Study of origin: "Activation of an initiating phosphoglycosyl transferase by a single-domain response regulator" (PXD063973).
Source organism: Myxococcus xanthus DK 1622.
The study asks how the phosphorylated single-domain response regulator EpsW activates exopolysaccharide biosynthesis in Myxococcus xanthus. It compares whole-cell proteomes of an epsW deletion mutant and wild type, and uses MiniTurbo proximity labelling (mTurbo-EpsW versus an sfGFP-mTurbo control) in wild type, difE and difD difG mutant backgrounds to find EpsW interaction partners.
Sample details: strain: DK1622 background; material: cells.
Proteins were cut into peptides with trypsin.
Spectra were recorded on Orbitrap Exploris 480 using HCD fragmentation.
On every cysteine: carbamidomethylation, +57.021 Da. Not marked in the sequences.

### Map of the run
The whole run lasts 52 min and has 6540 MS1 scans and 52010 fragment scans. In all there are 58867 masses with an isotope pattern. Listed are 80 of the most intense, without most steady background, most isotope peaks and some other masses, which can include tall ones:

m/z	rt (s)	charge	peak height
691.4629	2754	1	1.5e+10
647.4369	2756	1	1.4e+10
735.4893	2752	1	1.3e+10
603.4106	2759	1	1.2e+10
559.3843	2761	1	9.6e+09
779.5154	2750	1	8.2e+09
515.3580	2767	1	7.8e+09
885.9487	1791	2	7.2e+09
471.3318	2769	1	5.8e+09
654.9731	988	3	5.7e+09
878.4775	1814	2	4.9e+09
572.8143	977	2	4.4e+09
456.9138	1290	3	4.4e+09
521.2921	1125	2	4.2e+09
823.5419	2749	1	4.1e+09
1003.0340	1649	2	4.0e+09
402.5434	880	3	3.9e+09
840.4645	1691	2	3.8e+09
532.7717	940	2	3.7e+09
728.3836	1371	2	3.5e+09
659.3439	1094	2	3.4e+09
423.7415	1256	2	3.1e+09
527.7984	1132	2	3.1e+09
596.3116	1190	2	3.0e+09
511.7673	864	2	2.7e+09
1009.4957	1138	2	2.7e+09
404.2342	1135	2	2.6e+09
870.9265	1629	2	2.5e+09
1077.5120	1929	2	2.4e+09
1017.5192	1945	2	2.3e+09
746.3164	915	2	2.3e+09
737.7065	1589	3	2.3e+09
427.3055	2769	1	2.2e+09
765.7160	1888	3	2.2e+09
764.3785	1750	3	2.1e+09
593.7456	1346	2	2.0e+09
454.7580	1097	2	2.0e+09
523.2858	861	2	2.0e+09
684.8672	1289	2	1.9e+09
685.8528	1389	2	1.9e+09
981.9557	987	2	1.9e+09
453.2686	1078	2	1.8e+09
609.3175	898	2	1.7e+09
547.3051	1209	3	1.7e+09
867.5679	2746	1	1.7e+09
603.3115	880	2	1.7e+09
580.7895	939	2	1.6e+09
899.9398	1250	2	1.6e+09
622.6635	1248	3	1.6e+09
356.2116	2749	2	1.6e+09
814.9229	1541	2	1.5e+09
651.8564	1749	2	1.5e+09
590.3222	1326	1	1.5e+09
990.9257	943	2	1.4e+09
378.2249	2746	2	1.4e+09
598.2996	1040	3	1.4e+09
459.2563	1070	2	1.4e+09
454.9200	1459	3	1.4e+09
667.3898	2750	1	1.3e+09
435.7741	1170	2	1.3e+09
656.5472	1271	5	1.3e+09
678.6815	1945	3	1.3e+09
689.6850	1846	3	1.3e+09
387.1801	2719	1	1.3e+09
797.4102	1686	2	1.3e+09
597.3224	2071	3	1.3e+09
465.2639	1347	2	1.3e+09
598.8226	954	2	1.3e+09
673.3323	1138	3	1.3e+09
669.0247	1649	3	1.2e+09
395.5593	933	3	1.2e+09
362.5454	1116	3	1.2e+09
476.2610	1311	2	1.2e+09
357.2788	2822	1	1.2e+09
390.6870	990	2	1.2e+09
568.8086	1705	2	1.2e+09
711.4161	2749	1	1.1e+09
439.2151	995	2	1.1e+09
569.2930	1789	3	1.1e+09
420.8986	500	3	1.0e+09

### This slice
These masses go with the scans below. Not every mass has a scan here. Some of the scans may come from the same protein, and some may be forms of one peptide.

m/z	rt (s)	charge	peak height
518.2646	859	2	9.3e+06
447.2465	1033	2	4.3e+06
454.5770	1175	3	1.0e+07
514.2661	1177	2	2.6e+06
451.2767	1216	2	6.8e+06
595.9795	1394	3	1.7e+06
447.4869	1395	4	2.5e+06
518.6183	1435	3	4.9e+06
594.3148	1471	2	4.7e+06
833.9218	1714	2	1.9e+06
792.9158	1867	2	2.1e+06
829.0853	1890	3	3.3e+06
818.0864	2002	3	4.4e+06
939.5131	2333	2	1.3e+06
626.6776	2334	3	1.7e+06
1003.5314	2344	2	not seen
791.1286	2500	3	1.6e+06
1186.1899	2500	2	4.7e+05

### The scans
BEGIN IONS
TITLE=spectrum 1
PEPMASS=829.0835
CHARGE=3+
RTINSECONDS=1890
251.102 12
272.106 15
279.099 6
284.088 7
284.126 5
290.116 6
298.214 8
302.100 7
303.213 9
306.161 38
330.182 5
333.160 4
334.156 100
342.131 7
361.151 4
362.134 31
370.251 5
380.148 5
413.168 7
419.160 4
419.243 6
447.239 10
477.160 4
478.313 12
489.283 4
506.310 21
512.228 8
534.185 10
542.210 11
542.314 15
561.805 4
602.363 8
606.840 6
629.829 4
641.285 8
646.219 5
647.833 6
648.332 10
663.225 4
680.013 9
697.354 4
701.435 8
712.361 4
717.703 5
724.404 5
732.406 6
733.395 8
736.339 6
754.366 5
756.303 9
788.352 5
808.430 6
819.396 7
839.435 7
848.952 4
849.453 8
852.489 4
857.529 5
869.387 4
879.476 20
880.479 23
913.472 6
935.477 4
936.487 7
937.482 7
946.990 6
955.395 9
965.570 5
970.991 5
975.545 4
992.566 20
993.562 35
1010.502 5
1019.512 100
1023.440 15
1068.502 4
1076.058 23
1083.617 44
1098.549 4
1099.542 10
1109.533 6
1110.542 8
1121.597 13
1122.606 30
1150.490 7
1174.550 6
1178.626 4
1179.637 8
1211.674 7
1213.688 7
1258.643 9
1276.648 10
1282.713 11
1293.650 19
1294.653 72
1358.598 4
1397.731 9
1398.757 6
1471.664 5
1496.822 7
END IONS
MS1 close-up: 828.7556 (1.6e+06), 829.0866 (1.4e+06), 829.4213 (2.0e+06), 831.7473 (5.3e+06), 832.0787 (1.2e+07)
Proposed peptide: FWLPDEAEVDAQPEGVVLADRK isolated at M+1 [confident]
What each peak is: [(284.126, "int(PEG)"), (303.213, "y2"), (306.161, "a2"), (334.156, "b2"), (342.131, "int(PDE)"), (413.168, "int(PDEA)"), (419.243, "a3"), (447.239, "b3"), (489.283, "y4"), (542.210, "int(PDEAE)"), (542.314, "y10++"), (602.363, "y5"), (641.285, "int(PDEAEV)"), (680.013, "y19+++"), (701.435, "y6"), (717.703, "y20+++"), (788.352, "b6"), (848.952, "y16++"), (849.453, "y16++ M+1"), (857.529, "y8"), (913.472, "y17++"), (970.991, "y18++"), (1010.502, "y19-H2O++"), (1019.512, "y19++"), (1076.058, "y20++"), (1083.617, "y10"), (1211.674, "y11"), (1282.713, "y12"), (1397.731, "y13"), (1496.822, "y14")]

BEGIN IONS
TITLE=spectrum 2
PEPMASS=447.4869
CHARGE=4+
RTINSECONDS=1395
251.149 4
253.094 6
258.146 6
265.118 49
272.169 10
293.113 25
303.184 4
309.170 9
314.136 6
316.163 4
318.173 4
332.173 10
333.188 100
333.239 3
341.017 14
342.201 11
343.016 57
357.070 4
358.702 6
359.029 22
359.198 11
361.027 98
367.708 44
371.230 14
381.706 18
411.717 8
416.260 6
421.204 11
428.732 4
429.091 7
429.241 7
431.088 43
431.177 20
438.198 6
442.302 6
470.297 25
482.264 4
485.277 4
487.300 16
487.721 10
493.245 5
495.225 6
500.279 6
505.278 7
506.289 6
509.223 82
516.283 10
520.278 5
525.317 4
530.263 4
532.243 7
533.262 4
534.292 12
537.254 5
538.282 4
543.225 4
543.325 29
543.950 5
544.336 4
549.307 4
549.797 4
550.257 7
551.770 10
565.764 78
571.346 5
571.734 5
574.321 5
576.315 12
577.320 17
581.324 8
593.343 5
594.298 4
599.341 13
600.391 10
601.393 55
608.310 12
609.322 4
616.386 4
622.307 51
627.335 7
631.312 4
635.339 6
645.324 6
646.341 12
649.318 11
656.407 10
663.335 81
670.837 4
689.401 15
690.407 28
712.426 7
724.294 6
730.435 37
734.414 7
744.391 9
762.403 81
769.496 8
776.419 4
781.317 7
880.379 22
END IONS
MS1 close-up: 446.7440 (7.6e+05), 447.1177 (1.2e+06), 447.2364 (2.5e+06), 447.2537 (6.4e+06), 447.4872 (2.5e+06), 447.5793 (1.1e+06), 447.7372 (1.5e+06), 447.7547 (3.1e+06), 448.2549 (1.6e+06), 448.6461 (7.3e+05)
Proposed peptide: GVDHDGEAVHLLPLSAR isolated at M+1 [confident]
What each peak is: [(272.169, "y5++"), (316.163, "y3-NH3"), (333.188, "y3"), (429.241, "y4-NH3"), (509.223, "b10++"), (525.317, "y5-H2O"), (543.325, "y5"), (543.950, "y15+++"), (565.764, "b11++"), (622.307, "b12++"), (656.407, "y6"), (670.837, "b13++"), (769.496, "y7"), (781.317, "b8"), (880.379, "b9")]

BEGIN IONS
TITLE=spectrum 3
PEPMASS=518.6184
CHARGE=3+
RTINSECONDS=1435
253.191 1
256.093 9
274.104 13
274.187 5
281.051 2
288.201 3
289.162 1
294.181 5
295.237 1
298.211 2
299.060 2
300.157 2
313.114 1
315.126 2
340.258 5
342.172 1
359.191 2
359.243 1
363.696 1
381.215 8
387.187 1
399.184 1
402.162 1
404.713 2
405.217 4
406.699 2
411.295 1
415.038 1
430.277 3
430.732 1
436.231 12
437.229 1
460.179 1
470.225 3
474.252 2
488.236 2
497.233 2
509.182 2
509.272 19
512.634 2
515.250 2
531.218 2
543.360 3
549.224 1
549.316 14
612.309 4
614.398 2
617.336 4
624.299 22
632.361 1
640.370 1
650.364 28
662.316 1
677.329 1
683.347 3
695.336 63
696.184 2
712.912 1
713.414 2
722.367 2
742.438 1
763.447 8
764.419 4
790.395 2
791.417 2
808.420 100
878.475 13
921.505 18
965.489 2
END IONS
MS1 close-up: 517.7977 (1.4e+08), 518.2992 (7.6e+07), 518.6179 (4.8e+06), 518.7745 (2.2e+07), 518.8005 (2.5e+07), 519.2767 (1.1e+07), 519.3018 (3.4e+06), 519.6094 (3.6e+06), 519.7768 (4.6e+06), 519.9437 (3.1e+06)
Proposed peptide: RAPSAEAEQALAALR [probable]
What each peak is: [(288.201, "y2"), (342.172, "b7++"), (359.243, "y3"), (406.699, "b8++"), (430.277, "y4"), (543.360, "y5"), (612.309, "b6"), (614.398, "y6"), (683.347, "b7")]
Probably co-isolated: ILIADGASFK (2+, m/z 517.80): y2 294.181, b3 340.258, y3 381.215, b4 411.295, y5 509.272, y6 624.299, y7 695.336, y8 808.420, y9 921.505

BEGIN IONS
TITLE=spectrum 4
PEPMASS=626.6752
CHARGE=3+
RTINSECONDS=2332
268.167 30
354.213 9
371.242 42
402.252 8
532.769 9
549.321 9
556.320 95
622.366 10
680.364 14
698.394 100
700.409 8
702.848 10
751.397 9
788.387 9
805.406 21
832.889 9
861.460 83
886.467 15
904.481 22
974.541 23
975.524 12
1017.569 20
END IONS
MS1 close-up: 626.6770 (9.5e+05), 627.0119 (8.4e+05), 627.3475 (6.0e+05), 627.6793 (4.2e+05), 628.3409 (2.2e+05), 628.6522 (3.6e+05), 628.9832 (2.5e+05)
Proposed peptide: ATLFDSLGVLYAAGQPVR [probable]
What each peak is: [(268.167, "b3-H2O"), (354.213, "y3-NH3"), (371.242, "y3"), (556.320, "y5"), (622.366, "y12++"), (698.394, "y7"), (805.406, "b8"), (861.460, "y8"), (886.467, "b9-H2O"), (904.481, "b9"), (974.541, "y9"), (1017.569, "b10")]

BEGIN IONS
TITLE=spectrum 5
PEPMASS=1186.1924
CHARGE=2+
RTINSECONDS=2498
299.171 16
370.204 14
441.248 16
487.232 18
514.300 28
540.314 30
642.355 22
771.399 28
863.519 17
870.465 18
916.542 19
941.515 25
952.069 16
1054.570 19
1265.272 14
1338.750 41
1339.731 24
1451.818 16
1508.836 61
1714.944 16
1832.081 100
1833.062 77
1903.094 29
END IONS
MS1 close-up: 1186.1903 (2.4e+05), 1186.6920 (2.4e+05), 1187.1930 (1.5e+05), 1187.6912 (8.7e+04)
Proposed peptide: VAVAQAPLLGLGQVLAVEQPELR [confident]
What each peak is: [(299.171, "int(VAQ)"), (514.300, "y4"), (540.314, "b6"), (642.355, "y5"), (771.399, "y6"), (863.519, "b9"), (870.465, "y7"), (916.542, "y17++"), (941.515, "y8"), (952.069, "y18++"), (1054.570, "y9"), (1338.750, "y12"), (1451.818, "y13"), (1508.836, "y14"), (1832.081, "y17"), (1903.094, "y18")]

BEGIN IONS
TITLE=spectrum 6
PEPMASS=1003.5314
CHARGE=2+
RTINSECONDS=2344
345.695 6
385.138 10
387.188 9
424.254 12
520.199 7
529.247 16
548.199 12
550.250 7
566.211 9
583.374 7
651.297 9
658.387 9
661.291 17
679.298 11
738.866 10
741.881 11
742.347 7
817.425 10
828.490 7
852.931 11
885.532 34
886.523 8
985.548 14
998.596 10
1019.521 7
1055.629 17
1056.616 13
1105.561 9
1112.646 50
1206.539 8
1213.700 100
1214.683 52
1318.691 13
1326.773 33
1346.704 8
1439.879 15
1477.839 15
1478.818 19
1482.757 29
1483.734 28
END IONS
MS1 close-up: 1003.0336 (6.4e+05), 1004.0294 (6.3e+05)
Proposed peptide: EDGTYLITGGLGGLGLELAR isolated at M+1 [probable]
What each peak is: [(385.138, "b4-H2O"), (548.199, "b5-H2O"), (566.211, "b5"), (651.297, "a6"), (658.387, "y6"), (661.291, "b6-H2O"), (679.298, "b6"), (828.490, "y8"), (885.532, "y9"), (998.596, "y10"), (1055.629, "y11"), (1112.646, "y12"), (1213.700, "y13"), (1326.773, "y14"), (1439.879, "y15")]

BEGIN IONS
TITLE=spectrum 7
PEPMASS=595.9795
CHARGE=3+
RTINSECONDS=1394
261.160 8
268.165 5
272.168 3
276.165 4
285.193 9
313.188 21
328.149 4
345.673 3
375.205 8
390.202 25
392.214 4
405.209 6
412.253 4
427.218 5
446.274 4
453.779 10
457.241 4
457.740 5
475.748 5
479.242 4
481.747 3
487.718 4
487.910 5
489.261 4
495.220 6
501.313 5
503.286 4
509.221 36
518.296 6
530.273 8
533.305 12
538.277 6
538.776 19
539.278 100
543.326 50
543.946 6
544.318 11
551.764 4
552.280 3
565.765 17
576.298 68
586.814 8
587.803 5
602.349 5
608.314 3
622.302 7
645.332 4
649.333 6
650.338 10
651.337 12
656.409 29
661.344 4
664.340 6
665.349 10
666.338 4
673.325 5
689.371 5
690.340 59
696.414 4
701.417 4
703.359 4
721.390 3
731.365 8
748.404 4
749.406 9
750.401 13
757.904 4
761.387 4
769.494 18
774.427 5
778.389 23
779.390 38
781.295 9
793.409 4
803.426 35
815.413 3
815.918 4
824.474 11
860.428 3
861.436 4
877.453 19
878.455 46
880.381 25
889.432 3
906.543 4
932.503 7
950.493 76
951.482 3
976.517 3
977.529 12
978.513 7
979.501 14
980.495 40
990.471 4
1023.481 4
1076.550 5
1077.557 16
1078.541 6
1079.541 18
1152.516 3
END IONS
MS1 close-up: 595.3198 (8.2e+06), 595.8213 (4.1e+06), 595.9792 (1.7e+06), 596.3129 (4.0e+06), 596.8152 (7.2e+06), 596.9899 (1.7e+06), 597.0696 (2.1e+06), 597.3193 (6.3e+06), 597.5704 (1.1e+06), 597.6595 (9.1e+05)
Proposed peptide: GVDHDGEAVHLLPLSAR [confident]
What each peak is: [(272.168, "y5++"), (446.274, "y4"), (453.779, "y8++"), (509.221, "b10++"), (543.326, "y5"), (543.946, "y15+++"), (565.765, "b11++"), (622.302, "b12++"), (656.409, "y6"), (689.371, "y13++"), (749.406, "y14-NH3++"), (757.904, "y14++"), (769.494, "y7"), (815.413, "y15++"), (815.918, "y15++ M+1"), (880.381, "b9"), (906.543, "y8")]
Probably co-isolated: RQVLAAGAGVPLVEYDEDPKTR (4+, m/z 596.82): y2 276.165, y4 501.313, b7 696.414, b9 824.474, y9 1152.516

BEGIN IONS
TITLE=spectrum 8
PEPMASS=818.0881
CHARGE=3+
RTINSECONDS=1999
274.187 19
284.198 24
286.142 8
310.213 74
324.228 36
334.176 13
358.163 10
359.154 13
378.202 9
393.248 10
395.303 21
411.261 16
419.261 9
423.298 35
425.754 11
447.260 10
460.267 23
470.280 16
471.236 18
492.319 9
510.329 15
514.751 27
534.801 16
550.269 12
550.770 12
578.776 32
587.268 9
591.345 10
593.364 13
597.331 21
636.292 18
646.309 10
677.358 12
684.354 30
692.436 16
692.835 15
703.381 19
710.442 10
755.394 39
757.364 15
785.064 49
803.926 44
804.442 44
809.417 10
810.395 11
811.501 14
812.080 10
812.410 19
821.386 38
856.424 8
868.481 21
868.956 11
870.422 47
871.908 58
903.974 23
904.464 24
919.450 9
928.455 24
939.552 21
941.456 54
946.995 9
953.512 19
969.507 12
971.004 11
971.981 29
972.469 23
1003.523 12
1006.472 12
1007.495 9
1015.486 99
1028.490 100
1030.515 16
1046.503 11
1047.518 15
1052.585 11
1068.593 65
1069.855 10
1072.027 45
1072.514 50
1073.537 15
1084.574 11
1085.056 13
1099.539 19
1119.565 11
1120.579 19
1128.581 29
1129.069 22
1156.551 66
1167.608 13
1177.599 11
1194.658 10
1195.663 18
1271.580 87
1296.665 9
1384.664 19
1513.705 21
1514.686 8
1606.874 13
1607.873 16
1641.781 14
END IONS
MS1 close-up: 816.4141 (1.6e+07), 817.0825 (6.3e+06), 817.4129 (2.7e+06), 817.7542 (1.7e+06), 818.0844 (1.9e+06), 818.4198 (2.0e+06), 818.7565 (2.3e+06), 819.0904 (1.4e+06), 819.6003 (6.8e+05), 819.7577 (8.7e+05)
Proposed peptide: VPLISSITGAEIDGASADASHWVR [probable]
What each peak is: [(274.187, "y2"), (286.142, "int(IDG)"), (310.213, "b3"), (324.228, "int(PLI)"), (358.163, "int(EID)"), (359.154, "int(TGAE)"), (378.202, "y6++"), (395.303, "a4"), (411.261, "int(PLIS)"), (423.298, "b4"), (460.267, "y3"), (471.236, "y8++"), (492.319, "b5-H2O"), (510.329, "b5"), (514.751, "y9++"), (550.269, "y10++"), (550.770, "y10++ M+1"), (578.776, "y11++"), (597.331, "y4"), (636.292, "y12++"), (684.354, "y5"), (692.436, "b7-H2O"), (692.835, "y13++"), (710.442, "b7"), (755.394, "y6"), (757.364, "y14++"), (785.064, "y23+++"), (811.501, "b8"), (812.080, "parent-H2O+++"), (812.410, "parent-NH3+++"), (821.386, "y16++"), (870.422, "y7"), (871.908, "y17++"), (919.450, "y18-H2O++"), (928.455, "y18++"), (939.552, "b10"), (941.456, "y8"), (971.981, "y19++"), (1006.472, "y20-H2O++"), (1015.486, "y20++"), (1028.490, "y9"), (1068.593, "b11"), (1072.027, "y21++"), (1099.539, "y10"), (1119.565, "y22-H2O++"), (1128.581, "y22++"), (1156.551, "y11"), (1271.580, "y12"), (1384.664, "y13"), (1513.705, "y14"), (1641.781, "y16")]

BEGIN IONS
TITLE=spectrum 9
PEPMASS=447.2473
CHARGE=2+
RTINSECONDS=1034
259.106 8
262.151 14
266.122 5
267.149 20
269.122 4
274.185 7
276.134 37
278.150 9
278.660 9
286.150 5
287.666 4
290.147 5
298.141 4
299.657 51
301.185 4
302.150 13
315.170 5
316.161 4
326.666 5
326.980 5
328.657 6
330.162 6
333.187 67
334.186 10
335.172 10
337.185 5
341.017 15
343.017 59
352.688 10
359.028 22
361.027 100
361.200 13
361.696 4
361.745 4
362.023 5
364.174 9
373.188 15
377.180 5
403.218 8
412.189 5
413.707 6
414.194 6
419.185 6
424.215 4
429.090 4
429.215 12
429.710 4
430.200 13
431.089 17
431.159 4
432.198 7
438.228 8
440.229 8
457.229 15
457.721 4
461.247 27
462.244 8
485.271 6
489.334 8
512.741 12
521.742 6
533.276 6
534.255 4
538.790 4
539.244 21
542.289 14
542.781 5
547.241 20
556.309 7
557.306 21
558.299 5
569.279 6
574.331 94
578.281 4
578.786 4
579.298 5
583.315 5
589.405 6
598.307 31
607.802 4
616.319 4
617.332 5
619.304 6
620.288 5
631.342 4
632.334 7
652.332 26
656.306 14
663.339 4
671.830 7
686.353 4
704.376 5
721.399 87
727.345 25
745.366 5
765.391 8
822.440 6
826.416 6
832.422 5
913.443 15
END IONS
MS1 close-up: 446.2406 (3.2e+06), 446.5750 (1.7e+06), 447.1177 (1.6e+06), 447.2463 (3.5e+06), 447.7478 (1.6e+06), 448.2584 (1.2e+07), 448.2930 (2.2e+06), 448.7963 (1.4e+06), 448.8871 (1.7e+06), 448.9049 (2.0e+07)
Proposed peptide: ATFQIASR [possible]
What each peak is: [(262.151, "y2"), (278.660, "y5-H2O++"), (287.666, "y5++"), (302.150, "b3-H2O"), (316.161, "y3-NH3"), (333.187, "y3"), (352.688, "y6-NH3++"), (361.200, "y6++"), (377.180, "int(TFQ)"), (403.218, "y7-NH3++"), (557.306, "y5-NH3"), (574.331, "y5"), (632.334, "b6"), (704.376, "y6-NH3"), (721.399, "y6"), (822.440, "y7")]
Probably co-isolated: ALLESVASEHGAR (3+, m/z 447.24): y5 569.279, y6 656.306, y7 727.345, y8 826.416, y9 913.443

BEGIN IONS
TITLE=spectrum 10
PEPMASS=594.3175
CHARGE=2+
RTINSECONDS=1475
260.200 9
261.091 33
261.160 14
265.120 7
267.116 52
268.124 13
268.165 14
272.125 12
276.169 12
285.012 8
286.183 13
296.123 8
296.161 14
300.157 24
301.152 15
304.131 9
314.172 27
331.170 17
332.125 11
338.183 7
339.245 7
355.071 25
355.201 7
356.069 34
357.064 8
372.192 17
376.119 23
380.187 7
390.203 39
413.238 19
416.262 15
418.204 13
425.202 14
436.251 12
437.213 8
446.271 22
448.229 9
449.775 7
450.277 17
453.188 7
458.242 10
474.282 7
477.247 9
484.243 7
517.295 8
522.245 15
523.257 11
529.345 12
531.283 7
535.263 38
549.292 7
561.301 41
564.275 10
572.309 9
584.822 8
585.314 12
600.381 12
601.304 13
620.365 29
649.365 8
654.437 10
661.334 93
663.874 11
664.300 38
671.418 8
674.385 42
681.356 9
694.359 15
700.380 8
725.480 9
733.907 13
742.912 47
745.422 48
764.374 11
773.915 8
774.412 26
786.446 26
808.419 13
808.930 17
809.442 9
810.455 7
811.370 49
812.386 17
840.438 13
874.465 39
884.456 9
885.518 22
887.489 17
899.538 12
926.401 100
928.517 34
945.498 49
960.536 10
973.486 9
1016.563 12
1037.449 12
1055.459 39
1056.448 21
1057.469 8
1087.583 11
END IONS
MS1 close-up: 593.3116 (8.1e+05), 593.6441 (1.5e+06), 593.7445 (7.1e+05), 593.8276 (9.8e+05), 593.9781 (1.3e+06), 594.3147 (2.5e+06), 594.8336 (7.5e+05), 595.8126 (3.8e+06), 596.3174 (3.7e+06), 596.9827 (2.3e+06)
Proposed peptide: ELAEALDAVTR [confident]
What each peak is: [(276.169, "y2"), (296.161, "b3-H2O"), (314.172, "b3"), (425.202, "b4-H2O"), (446.271, "y4"), (561.301, "y5"), (585.314, "parent-H2O++"), (674.385, "y6"), (745.422, "y7"), (874.465, "y8"), (945.498, "y9")]

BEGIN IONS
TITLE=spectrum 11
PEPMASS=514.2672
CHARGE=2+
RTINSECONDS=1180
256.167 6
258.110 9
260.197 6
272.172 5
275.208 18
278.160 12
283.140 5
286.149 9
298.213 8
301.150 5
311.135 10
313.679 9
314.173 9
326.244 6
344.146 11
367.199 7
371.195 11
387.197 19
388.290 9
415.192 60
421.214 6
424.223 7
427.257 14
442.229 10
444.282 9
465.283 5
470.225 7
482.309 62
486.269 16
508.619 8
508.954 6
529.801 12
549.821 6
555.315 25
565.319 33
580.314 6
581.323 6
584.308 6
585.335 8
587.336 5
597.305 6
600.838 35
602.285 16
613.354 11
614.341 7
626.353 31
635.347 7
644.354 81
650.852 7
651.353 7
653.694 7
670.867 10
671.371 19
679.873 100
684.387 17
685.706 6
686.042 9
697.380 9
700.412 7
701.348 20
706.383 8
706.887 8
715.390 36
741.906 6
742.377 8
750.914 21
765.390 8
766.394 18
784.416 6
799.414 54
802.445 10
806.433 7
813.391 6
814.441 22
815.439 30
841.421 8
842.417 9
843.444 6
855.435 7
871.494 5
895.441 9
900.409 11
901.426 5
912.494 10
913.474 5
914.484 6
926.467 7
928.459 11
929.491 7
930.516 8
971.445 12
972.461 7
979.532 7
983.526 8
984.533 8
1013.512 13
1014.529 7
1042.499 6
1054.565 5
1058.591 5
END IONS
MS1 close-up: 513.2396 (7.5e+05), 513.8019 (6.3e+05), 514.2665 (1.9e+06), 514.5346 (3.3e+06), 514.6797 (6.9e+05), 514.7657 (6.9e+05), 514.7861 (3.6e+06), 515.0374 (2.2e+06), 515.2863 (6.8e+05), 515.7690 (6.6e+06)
Proposed peptide: VEDAMPPLR [probable]
What each peak is: [(344.146, "b3"), (465.283, "y4-NH3"), (482.309, "y4"), (613.354, "y5"), (684.387, "y6"), (799.414, "y7"), (928.459, "y8")]
Probably co-isolated: LALEQAAASAAQQREELKK (4+, m/z 514.54): y2 275.208, b3 298.213, y3 388.290, b4 427.257, b5 555.315, b6 626.353, y8 1058.591

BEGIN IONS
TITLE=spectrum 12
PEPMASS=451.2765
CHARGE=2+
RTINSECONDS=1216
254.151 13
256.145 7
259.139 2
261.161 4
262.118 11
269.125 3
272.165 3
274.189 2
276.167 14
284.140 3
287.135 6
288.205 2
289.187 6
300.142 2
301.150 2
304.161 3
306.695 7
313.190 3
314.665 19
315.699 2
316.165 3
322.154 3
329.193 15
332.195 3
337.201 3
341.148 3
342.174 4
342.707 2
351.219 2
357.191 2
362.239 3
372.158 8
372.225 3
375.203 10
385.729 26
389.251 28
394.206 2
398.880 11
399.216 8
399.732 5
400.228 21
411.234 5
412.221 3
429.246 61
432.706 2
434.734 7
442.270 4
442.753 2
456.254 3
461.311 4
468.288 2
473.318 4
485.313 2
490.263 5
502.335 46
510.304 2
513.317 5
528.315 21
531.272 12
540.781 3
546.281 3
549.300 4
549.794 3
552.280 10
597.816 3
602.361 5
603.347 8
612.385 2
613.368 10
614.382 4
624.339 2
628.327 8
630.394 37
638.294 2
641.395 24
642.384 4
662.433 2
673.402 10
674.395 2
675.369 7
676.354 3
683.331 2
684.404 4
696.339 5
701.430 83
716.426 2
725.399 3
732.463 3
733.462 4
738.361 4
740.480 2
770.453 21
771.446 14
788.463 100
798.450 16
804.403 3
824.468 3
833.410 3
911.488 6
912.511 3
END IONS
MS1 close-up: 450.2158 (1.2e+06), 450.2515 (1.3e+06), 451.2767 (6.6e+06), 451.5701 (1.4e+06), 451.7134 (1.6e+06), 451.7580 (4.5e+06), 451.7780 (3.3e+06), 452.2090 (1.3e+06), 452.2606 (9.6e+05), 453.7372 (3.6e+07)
Proposed peptide: LSAQLLTR [confident]
What each peak is: [(254.151, "b3-H2O"), (259.139, "y2-NH3"), (269.125, "int(SAQ-H2O)"), (276.167, "y2"), (287.135, "int(SAQ)"), (306.695, "y5-H2O++"), (313.190, "int(AQL)"), (315.699, "y5++"), (342.707, "y6-NH3++"), (351.219, "y6++"), (372.225, "y3-NH3"), (385.729, "y7-H2O++"), (389.251, "y3"), (442.270, "parent-H2O++"), (485.313, "y4-NH3"), (502.335, "y4"), (612.385, "y5-H2O"), (613.368, "y5-NH3"), (630.394, "y5"), (684.404, "y6-NH3"), (701.430, "y6"), (770.453, "y7-H2O"), (788.463, "y7")]
Probably co-isolated: NFLVPQGK (2+, m/z 451.76): b2 262.118, y3 332.195, b3 375.203, y4 429.246, y5 528.315, y6 641.395

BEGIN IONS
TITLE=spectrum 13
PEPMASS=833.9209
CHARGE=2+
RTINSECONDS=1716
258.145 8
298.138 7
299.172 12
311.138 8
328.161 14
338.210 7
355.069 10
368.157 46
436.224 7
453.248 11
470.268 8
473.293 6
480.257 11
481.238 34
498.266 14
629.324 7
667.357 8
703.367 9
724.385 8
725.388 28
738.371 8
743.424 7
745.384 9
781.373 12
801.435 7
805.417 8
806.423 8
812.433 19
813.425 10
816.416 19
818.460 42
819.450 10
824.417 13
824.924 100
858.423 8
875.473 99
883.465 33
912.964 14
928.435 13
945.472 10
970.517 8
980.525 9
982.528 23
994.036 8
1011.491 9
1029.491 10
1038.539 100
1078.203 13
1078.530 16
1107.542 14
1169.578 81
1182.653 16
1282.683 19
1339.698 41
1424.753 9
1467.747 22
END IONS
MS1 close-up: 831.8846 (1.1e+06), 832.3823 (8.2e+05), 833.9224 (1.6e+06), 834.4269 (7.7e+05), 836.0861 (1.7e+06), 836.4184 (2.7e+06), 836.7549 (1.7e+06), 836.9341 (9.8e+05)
Proposed peptide: QAQGLMYGPTFQGLR [confident]
What each peak is: [(299.172, "int(QGL)"), (311.138, "b3-NH3"), (328.161, "b3"), (368.157, "b4-NH3"), (480.257, "b5-H2O"), (481.238, "b5-NH3"), (498.266, "b5"), (801.435, "y7-NH3"), (818.460, "y7"), (824.924, "parent-H2O++"), (875.473, "y8"), (928.435, "b9-H2O"), (1029.491, "b10-H2O"), (1038.539, "y9"), (1169.578, "y10"), (1282.683, "y11"), (1339.698, "y12"), (1467.747, "y13")]

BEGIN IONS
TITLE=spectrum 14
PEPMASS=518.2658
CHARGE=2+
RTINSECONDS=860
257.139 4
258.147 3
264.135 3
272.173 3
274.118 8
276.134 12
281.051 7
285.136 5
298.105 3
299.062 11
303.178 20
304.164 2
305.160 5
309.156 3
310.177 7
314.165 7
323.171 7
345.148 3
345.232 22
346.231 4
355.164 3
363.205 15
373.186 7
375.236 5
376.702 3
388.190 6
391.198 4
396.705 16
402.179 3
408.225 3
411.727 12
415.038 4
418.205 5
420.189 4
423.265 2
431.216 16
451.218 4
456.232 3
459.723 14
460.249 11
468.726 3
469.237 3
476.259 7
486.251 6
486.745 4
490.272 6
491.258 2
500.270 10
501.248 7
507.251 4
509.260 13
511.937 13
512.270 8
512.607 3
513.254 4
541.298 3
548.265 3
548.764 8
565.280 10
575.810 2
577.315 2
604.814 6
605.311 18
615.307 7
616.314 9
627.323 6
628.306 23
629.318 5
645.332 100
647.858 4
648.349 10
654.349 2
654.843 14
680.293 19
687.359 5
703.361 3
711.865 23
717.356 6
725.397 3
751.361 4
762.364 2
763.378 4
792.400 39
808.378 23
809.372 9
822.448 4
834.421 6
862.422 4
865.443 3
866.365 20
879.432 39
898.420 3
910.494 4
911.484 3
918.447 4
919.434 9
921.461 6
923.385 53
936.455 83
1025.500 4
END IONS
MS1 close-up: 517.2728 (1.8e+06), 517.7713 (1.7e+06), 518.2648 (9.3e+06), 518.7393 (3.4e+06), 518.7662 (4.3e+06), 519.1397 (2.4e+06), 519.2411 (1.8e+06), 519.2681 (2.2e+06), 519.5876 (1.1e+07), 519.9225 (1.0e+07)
Proposed peptide: VGSFQGDVAR [likely]
What each peak is: [(276.134, "int(FQ)"), (314.165, "y6-H2O++"), (323.171, "y6++"), (363.205, "a4"), (373.186, "b4-H2O"), (388.190, "y7-NH3++"), (391.198, "b4"), (396.705, "y7++"), (420.189, "int(GSFQ)"), (431.216, "y8-H2O++"), (459.723, "y9-H2O++"), (460.249, "y4"), (468.726, "y9++"), (501.248, "b5-H2O"), (509.260, "parent-H2O++"), (627.323, "y6-H2O"), (628.306, "y6-NH3"), (645.332, "y6"), (792.400, "y7"), (879.432, "y8"), (918.447, "y9-H2O"), (919.434, "y9-NH3"), (936.455, "y9")]

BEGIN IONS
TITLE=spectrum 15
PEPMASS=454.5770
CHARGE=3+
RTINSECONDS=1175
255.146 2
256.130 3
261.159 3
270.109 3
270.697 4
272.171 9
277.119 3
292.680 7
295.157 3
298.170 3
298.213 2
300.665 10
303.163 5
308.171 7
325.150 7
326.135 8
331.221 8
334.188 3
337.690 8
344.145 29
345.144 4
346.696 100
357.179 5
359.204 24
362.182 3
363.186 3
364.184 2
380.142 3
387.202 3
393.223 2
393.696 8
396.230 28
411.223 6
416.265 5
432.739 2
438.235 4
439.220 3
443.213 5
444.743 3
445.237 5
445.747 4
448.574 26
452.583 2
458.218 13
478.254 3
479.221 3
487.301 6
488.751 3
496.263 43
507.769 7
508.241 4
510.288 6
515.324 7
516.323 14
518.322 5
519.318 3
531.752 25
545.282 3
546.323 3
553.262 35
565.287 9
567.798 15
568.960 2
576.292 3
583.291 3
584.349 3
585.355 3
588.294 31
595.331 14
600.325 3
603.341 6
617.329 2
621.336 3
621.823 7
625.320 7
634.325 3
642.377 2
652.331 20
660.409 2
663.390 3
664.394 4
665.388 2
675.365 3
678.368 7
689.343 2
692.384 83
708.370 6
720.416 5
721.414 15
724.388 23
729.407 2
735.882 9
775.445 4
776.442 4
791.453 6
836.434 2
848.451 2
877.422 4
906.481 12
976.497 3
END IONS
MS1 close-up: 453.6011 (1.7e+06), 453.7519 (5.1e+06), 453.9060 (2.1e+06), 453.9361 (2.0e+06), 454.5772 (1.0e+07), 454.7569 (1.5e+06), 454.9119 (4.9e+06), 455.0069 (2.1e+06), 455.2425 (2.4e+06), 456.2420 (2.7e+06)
Proposed peptide: QVDIDVPVHSPR [confident]
What each peak is: [(255.146, "y2-NH3"), (272.171, "y2"), (298.170, "y5++"), (325.150, "b3-H2O"), (326.135, "b3-NH3"), (334.188, "int(PVH)"), (337.690, "y6-H2O++"), (344.145, "int(DID)"), (346.696, "y6++"), (359.204, "y3"), (396.230, "y7++"), (411.223, "int(DVPV)"), (438.235, "b4-H2O"), (439.220, "b4-NH3"), (443.213, "int(VDID)"), (448.574, "parent-H2O+++"), (478.254, "y4-H2O"), (496.263, "y4"), (510.288, "y9++"), (553.262, "b5-H2O"), (567.798, "y10++"), (595.331, "y5"), (617.329, "y11++"), (652.331, "b6-H2O"), (675.365, "y6-NH3"), (692.384, "y6"), (791.453, "y7"), (848.451, "b8-H2O"), (906.481, "y8")]

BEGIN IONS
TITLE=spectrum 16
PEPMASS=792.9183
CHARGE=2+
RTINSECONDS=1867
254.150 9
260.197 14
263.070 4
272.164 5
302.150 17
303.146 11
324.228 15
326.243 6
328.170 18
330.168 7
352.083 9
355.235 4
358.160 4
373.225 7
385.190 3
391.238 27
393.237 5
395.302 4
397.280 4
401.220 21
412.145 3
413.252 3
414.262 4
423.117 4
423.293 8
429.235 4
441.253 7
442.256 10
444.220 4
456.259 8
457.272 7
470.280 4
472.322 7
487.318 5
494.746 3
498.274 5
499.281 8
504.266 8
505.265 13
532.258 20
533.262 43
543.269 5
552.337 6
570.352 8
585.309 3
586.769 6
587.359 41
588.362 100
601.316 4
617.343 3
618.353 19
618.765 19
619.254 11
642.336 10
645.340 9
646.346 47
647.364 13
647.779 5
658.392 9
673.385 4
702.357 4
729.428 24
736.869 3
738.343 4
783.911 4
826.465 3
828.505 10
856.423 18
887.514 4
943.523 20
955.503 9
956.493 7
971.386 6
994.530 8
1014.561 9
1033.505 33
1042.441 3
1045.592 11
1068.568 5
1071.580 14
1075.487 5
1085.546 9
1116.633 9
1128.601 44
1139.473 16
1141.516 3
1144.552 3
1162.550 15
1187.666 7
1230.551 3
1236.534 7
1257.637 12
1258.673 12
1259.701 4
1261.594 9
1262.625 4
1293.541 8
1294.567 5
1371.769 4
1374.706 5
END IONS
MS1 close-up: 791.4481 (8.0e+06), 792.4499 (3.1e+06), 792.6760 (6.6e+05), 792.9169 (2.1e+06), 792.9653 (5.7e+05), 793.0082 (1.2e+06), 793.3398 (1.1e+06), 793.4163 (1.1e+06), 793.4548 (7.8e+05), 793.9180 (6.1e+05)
Proposed peptide: VDLEGGADVAADALLR [confident]
What each peak is: [(472.322, "y4"), (587.359, "y5"), (658.392, "y6"), (729.428, "y7"), (783.911, "parent-H2O++"), (828.505, "y8"), (943.523, "y9"), (1014.561, "y10"), (1071.580, "y11"), (1128.601, "y12"), (1257.637, "y13")]

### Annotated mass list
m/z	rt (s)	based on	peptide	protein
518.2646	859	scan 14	VGSFQGDVAR (uncertain)	Polyketide synthase type I (Q1D3S5), if the peptide is right
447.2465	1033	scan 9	ATFQIASR (uncertain)	Polyketide synthase type I (Q1D3S5), if the peptide is right
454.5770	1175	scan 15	QVDIDVPVHSPR	Polyketide synthase type I (Q1D3S5)
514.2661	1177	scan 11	VEDAMPPLR	Polyketide synthase type I (Q1D3S5)
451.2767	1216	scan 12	LSAQLLTR	Polyketide synthase type I (Q1D3S5)
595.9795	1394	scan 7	GVDHDGEAVHLLPLSAR	Polyketide synthase type I (Q1D3S5)
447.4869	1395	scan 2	GVDHDGEAVHLLPLSAR isolated at M+1	Polyketide synthase type I (Q1D3S5)
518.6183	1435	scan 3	RAPSAEAEQALAALR	Polyketide synthase type I (Q1D3S5)
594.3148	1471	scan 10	ELAEALDAVTR	Polyketide synthase type I (Q1D3S5)
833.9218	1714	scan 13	QAQGLMYGPTFQGLR	Polyketide synthase type I (Q1D3S5)
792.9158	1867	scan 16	VDLEGGADVAADALLR	Polyketide synthase type I (Q1D3S5)
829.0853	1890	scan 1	FWLPDEAEVDAQPEGVVLADRK isolated at M+1	Polyketide synthase type I (Q1D3S5)
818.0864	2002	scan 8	VPLISSITGAEIDGASADASHWVR	Polyketide synthase type I (Q1D3S5)
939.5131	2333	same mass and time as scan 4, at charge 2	ATLFDSLGVLYAAGQPVR	Polyketide synthase type I (Q1D3S5)
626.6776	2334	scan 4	ATLFDSLGVLYAAGQPVR	Polyketide synthase type I (Q1D3S5)
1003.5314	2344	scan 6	EDGTYLITGGLGGLGLELAR isolated at M+1	Polyketide synthase type I (Q1D3S5)
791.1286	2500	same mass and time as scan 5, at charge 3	VAVAQAPLLGLGQVLAVEQPELR	Polyketide synthase type I (Q1D3S5)
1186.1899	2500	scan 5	VAVAQAPLLGLGQVLAVEQPELR	Polyketide synthase type I (Q1D3S5)

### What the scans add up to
- Scans 1, 2, 3, 4, 5, 6, 7, 8, 10, 11, 12, 13, 15 and 16: 13 peptides of Polyketide synthase type I (MXAN_4530, Q1D3S5). These scans cover residues 871-882, 904-927, 988-1005, 1013-1029, 1080-1090, 1455-1476, 1630-1644, 1811-1818, 1932-1954, 1958-1973, 2014-2033, 2049-2063 and 2089-2097 of its 2417 residues. Scans 9 and 14 may belong here too.